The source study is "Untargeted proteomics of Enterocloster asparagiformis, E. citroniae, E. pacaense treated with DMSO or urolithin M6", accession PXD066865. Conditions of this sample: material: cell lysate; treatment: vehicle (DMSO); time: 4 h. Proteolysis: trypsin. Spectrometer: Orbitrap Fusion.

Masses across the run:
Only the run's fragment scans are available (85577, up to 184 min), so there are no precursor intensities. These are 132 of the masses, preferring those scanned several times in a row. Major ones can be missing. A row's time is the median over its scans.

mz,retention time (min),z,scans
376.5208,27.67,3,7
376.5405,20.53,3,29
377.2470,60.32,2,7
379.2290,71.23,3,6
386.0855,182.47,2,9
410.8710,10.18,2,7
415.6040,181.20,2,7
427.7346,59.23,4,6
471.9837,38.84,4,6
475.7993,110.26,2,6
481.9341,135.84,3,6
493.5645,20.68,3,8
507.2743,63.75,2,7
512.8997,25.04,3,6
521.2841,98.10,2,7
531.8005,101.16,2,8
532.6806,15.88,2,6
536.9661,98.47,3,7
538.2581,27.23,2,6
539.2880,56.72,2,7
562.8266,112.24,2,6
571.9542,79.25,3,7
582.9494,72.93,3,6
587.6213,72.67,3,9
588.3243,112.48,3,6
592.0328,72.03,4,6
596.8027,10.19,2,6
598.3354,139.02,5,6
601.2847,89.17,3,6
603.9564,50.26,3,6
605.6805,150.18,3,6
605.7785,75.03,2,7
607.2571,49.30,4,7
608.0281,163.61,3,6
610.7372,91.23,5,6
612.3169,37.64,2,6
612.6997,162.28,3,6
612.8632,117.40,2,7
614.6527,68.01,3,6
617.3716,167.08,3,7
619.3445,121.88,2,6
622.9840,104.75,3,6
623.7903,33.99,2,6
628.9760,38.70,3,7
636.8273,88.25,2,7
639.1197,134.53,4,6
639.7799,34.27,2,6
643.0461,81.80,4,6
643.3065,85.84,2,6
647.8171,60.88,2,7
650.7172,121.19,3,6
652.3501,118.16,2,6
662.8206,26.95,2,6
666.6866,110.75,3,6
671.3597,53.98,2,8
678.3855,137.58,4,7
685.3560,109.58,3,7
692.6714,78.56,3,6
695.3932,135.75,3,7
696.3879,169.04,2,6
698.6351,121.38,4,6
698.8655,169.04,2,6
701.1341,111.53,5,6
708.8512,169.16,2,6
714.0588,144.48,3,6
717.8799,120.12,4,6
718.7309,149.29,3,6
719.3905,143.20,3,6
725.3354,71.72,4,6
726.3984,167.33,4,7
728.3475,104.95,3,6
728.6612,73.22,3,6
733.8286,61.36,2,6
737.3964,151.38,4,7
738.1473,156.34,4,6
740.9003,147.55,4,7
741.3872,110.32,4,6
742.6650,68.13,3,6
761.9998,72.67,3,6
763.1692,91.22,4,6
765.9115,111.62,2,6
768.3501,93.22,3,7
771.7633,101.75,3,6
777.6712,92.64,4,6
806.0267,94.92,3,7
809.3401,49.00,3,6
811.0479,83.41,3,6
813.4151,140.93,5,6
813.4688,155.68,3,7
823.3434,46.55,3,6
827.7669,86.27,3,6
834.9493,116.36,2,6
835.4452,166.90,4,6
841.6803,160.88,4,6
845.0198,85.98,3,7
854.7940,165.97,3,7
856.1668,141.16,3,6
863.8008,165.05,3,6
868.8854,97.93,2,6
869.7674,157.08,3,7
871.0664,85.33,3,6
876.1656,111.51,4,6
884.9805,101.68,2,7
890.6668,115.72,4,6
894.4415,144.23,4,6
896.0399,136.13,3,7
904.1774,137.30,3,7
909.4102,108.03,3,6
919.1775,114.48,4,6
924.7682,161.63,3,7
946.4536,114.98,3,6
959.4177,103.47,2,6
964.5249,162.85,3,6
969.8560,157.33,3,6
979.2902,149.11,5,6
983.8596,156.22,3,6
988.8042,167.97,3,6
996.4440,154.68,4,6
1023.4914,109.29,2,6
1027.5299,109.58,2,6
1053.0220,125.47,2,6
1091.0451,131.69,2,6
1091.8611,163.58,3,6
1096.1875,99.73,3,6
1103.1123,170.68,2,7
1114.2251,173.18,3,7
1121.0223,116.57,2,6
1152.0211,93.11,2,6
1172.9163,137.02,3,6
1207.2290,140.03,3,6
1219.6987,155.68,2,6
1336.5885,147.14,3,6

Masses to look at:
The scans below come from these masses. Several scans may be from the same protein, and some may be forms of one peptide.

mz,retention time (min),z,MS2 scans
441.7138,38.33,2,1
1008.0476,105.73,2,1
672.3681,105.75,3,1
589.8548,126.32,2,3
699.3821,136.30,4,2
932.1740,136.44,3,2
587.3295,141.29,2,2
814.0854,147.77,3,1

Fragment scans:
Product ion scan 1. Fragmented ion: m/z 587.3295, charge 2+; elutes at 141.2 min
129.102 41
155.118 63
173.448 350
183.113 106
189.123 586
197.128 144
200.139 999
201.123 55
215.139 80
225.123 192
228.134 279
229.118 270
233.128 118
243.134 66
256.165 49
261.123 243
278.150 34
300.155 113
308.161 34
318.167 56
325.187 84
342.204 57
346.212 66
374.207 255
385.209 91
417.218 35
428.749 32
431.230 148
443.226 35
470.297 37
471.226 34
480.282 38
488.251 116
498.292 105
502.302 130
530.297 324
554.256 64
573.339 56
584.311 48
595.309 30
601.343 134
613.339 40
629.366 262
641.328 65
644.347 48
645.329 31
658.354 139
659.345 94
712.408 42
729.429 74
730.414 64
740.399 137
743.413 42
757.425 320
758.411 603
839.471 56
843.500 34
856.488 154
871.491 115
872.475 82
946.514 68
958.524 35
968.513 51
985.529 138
Peak annotations:
189.123,y2
200.139,a2
201.123,VE-28 internal
215.139,EL-28 internal
225.123,EL-18 internal
228.134,b2
229.118,VE internal
233.128,PY-28 internal
243.134,EL internal
256.165,GVV internal
261.123,PY internal
300.155,y3-18
308.161,b3-17
318.167,y3
325.187,b3
342.204,VEL internal
374.207,LPY internal
385.209,GVVE internal
431.230,PYIG internal
471.226,b4-17
488.251,b4
498.292,y5-18
530.297,PYIGV internal
573.339,a5
584.311,b5-17
601.343,b5
629.366,PYIGVV internal
641.328,b6-17
658.354,b6
729.429,a7
740.399,b7-17
757.425,b7
839.471,b8-17
856.488,b8
946.514,y9
968.513,b9-17
985.529,b9
Peptide: NLPYIGVVELG
ID confidence: 99%

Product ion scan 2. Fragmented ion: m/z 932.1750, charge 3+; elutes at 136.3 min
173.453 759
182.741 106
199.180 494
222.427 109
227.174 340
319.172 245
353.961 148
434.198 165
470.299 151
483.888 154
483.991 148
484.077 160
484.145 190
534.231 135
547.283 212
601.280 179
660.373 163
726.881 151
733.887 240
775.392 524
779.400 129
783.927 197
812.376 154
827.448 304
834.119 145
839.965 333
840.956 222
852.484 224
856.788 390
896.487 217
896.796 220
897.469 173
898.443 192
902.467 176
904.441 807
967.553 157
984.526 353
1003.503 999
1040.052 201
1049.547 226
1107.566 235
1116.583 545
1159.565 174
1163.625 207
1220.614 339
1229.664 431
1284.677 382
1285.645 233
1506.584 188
Peak annotations:
199.180,a2
227.174,b2
319.172,y3
434.198,y4
470.299,b4
547.283,y5
660.373,y6
733.887,b13^2
775.392,y7
827.448,b7
839.965,b15^2
856.788,y23^3
904.441,y8
984.526,y18^2
1003.503,y9
1040.052,y19-18^2
1116.583,y10
1220.614,y22^2
1229.664,y11
1284.677,y23^2
Peptide: IIKDLDEPLEGKDVLIVEDIIDSGR
ID confidence: 99%

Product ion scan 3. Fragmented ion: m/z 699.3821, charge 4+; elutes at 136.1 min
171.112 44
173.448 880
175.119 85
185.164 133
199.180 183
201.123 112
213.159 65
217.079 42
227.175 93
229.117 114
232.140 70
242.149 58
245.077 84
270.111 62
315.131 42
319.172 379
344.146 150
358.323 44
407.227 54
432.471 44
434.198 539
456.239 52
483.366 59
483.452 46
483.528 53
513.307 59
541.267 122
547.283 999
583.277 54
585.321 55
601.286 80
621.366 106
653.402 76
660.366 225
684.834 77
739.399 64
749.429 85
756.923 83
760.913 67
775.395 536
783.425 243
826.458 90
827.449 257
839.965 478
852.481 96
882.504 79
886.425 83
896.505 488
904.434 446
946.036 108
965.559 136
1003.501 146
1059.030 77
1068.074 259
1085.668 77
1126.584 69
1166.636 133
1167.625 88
The same neutral mass as scan 2, at another charge and at about the same time. The peaks in common include scan 2's b15^2, y3, y4, y5, y6, y7, y8 and y9.
Peak annotations:
175.119,y1
185.164,VL-28 internal
199.180,a2
201.123,DL-28 internal
213.159,VL internal
227.175,b2
229.117,DL internal
232.140,y2
245.077,DE internal
319.172,y3
344.146,DLD internal
434.198,y4
547.283,y5
660.366,y6
775.395,y7
783.425,b14^2
827.449,b7
839.965,b15^2
886.425,y8-18
896.505,b16^2
904.434,y8
946.036,b17^2
1003.501,y9
1068.074,b19^2
1166.636,b10
Peptide: IIKDLDEPLEGKDVLIVEDIIDSGR
ID confidence: 99%

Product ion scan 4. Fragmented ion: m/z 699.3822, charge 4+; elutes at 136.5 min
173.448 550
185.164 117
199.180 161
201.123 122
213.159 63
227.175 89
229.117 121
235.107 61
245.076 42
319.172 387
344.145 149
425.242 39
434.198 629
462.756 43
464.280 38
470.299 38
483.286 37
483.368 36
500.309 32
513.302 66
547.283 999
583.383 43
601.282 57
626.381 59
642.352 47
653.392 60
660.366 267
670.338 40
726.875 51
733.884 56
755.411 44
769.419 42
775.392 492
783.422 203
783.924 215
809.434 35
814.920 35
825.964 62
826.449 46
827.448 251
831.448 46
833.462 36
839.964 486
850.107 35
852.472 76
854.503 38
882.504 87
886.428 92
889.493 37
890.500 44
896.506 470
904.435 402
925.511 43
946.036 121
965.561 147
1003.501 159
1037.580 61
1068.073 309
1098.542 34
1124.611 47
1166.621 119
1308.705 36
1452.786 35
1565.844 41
The same precursor as scan 3 and at about the same time. Recurring here: scan 3's b19^2, y3, y4, y5, y6, y7, y8 and y9.
Peak annotations:
185.164,VL-28 internal
199.180,a2
201.123,DL-28 internal
213.159,VL internal
227.175,b2
229.117,DL internal
245.076,DE internal
319.172,y3
344.145,DLD internal
434.198,y4
462.756,b8^2
470.299,b4
547.283,y5
583.383,b5
642.352,y6-18
660.366,y6
733.884,b13^2
775.392,y7
783.422,b14^2
783.924,b14^2 isotope
809.434,b7-18
827.448,b7
831.448,b15-17^2
839.964,b15^2
886.428,y8-18
896.506,b16^2
904.435,y8
946.036,b17^2
1003.501,y9
1037.580,b9
1068.073,b19^2
1124.611,b20^2
1166.621,b10
1565.844,b14
Peptide: IIKDLDEPLEGKDVLIVEDIIDSGR
ID confidence: 99%

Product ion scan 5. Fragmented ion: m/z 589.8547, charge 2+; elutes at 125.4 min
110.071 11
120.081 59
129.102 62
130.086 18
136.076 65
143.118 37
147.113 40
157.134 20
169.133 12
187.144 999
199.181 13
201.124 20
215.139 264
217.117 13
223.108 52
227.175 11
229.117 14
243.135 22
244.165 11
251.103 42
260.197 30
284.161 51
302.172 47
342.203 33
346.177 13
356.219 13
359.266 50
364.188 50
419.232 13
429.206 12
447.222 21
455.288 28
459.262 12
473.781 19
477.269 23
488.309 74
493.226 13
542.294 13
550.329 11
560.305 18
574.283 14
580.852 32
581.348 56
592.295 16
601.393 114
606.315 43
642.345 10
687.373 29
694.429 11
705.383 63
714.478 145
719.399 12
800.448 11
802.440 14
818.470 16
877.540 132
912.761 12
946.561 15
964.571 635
Peak annotations:
129.102,y1-18
130.086,y1-17
136.076,immonium Y
147.113,y1
187.144,a2
199.181,LI-28 internal
201.124,LS internal
215.139,b2
223.108,SY-28 internal
227.175,LI internal
229.117,EV internal
243.135,IE internal
251.103,SY internal
260.197,y2
284.161,b3-18
302.172,b3
342.203,IEV internal
346.177,LSY-18 internal
356.219,LIE internal
359.266,y3
364.188,LSY internal
447.222,b4-18
455.288,LIEV internal
473.781,y8-18^2
477.269,LSYL internal
488.309,y4
560.305,b5-18
580.852,prec-18^2
581.348,prec-17^2
601.393,y5
714.478,y6
802.440,b7-18
877.540,y7
946.561,y8-18
964.571,y8
Peptide: TLSYLIEVLK
ID confidence: 99%

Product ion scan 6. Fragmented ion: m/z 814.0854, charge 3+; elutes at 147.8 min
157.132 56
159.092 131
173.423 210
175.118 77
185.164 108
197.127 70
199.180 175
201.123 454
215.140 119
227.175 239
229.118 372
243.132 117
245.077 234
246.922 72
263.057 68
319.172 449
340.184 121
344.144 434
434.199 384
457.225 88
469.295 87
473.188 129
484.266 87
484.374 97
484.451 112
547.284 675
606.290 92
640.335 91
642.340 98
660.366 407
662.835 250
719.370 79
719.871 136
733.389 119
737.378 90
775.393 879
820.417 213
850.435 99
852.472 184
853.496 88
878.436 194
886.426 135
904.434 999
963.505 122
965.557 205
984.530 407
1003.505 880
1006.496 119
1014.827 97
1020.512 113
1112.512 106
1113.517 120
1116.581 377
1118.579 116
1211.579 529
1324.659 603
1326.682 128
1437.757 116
Relative to scan 3, this peptide measures about 354.26 Da lighter. Shared peaks include scan 3's y1, y3, y4, y5, y6, y7, y8 and y9. Shifted by that mass, divided by the ion's charge: scan 3's b7 to 473.188 (b4 here), b14^2 to 606.290 (b11^2 here), b15^2 to 662.835 (b12^2 here), b16^2 to 719.370 (b13^2 here).
Peak annotations:
175.118,y1
199.180,LI-28 internal
201.123,a2
215.140,LE-28 internal
227.175,LI internal
229.118,b2
243.132,LE internal
245.077,DE internal
319.172,y3
340.184,EPL internal
344.144,b3
434.199,y4
457.225,IVED internal
473.188,b4
547.284,y5
606.290,b11^2
660.366,y6
662.835,b12^2
719.370,b13^2
719.871,b13^2 isotope
775.393,y7
886.426,y8-18
904.434,y8
984.530,y18^2
1003.505,y9
1112.512,b10
1113.517,b10 isotope
1116.581,y10
1211.579,b11
1324.659,b12
1437.757,b13
Peptide: DLDEPLEGKDVLIVEDIIDSGR
ID confidence: 99%

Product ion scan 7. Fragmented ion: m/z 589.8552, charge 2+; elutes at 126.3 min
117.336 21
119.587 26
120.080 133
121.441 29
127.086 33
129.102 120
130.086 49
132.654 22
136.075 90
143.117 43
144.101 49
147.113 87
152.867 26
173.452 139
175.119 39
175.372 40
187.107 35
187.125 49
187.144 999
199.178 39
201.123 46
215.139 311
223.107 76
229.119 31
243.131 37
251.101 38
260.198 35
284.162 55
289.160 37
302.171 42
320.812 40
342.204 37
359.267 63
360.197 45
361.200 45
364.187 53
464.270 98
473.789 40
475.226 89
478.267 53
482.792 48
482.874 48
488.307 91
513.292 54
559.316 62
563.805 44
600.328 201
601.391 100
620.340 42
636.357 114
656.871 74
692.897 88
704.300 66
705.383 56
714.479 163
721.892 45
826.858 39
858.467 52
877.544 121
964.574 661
The same precursor as scan 5. Shared peaks include that scan's y1, y2, y3, y4, y5, y6, y7 and y8.
Peak annotations:
129.102,y1-18
130.086,y1-17
136.075,immonium Y
147.113,y1
187.144,a2
201.123,LS internal
215.139,b2
223.107,SY-28 internal
229.119,EV internal
251.101,SY internal
260.198,y2
284.162,b3-18
302.171,b3
342.204,IEV internal
359.267,y3
364.187,LSY internal
473.789,y8-18^2
482.792,y8^2
488.307,y4
601.391,y5
714.479,y6
877.544,y7
964.574,y8
Peptide: TLSYLIEVLK
ID confidence: 99%

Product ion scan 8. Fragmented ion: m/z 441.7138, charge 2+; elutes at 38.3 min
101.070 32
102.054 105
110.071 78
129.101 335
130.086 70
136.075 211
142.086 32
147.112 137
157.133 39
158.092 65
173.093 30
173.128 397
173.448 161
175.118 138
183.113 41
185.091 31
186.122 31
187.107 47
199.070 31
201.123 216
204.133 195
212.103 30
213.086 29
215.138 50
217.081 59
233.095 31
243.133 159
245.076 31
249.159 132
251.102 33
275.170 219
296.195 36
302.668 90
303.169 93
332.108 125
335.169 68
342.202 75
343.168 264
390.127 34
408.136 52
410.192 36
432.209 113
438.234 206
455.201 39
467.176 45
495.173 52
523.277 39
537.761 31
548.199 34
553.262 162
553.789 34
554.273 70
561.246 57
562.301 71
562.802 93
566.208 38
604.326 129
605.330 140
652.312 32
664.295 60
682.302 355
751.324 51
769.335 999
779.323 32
Peak annotations:
102.054,immonium E
129.101,y1-18
130.086,y1-17
136.075,immonium Y
147.112,y1
173.128,a2
183.113,b2-18
186.122,y2-18
187.107,y2-17
199.070,SE-18 internal
201.123,b2
204.133,y2
217.081,SE internal
245.076,ED internal
275.170,y3
332.108,SED internal
390.127,EDY-18 internal
408.136,EDY internal
438.234,y4
495.173,SEDY internal
553.262,y5
664.295,y6-18
682.302,y6
751.324,y7-18
769.335,y7
Peptide: ISEDYAGK
ID confidence: 99%

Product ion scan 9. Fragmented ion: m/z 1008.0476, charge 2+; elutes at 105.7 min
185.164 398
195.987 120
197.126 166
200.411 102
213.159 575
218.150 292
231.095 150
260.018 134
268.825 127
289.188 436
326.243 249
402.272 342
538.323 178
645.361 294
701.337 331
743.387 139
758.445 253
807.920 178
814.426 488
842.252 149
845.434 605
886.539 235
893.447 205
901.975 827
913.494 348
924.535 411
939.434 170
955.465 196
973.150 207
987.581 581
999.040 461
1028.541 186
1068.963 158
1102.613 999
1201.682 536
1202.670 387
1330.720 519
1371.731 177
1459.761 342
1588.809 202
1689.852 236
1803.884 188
Peak annotations:
185.164,a2
213.159,b2
218.150,y2
289.188,y3
326.243,b3
402.272,y4
538.323,b5-18
645.361,y6
758.445,y7
814.426,b7
845.434,y15^2
886.539,y8
893.447,y16-17^2
901.975,y16^2
913.494,b8
987.581,y9
999.040,prec-18^2
1102.613,y10
1201.682,y11
1330.720,y12
1459.761,y13
1588.809,y14
1689.852,y15
Peptide: VLLTEEEVDTKINEIAAK
ID confidence: 99%

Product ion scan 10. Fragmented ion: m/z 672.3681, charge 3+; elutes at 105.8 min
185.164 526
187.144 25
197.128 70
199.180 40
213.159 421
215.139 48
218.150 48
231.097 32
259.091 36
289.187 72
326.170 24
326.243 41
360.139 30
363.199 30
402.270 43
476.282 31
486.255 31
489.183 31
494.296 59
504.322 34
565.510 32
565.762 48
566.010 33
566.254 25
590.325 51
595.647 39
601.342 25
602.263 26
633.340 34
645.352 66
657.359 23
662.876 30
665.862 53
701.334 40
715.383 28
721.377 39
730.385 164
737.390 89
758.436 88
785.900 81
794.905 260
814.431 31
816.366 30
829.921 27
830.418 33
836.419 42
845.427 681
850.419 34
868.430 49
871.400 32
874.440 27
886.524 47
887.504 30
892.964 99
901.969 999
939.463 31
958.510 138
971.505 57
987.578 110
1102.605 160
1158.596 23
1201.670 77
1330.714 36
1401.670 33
The same neutral mass as scan 9, in a different charge state and at about the same time. Shared peaks include scan 9's y7, y8, y9, y10, y11, y12, y15^2 and y16^2.
Peak annotations:
185.164,a2
187.144,LT-28 internal
197.128,LT-18 internal
213.159,b2
215.139,LT internal
218.150,y2
231.097,TE internal
259.091,EE internal
289.187,y3
326.243,b3
360.139,TEE internal
402.270,y4
489.183,TEEE internal
494.296,y9^2
601.342,y11^2
645.352,y6
665.862,y12^2
721.377,y13-18^2
730.385,y13^2
758.436,y7
785.900,y14-18^2
794.905,y14^2
836.419,y15-18^2
845.427,y15^2
886.524,y8
892.964,y16-18^2
901.969,y16^2
958.510,y17^2
987.578,y9
1102.605,y10
1201.670,y11
1330.714,y12
Peptide: VLLTEEEVDTKINEIAAK
ID confidence: 99%

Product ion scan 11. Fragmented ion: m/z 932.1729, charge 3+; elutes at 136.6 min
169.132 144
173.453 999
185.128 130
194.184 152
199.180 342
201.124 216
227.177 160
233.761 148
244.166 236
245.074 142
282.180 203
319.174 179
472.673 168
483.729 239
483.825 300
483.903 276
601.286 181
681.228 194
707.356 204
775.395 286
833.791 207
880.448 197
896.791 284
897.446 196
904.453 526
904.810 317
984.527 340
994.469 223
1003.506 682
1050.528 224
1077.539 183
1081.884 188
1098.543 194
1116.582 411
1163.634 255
Same neutral mass as scan 3, in a different charge state and at about the same time. The peaks in common include that scan's b2, y3, y7, y8 and y9.
Peak annotations:
169.132,b3-18^2
199.180,a2
227.177,b2
319.174,y3
775.395,y7
904.453,y8
984.527,y18^2
1003.506,y9
1116.582,y10
Peptide: IIKDLDEPLEGKDVLIVEDIIDSGR
ID confidence: 90%

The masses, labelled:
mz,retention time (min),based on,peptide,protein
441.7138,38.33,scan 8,ISEDYAGK,hpt
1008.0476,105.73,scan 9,VLLTEEEVDTKINEIAAK,hpt
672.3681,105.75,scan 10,VLLTEEEVDTKINEIAAK,hpt
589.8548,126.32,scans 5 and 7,TLSYLIEVLK,hpt
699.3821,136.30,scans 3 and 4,IIKDLDEPLEGKDVLIVEDIIDSGR,hpt
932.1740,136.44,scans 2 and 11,IIKDLDEPLEGKDVLIVEDIIDSGR,hpt
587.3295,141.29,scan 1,NLPYIGVVELG,hpt
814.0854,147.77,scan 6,DLDEPLEGKDVLIVEDIIDSGR,hpt

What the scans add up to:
- Scans 1, 2, 3, 4, 5, 6, 7, 8, 9, 10 and 11: 6 peptides of Hypoxanthine phosphoribosyltransferase (hpt, C0DBI6, [Clostridium] asparagiforme). These scans cover residues 14-39, 87-121 and 172-182 of its 182 residues.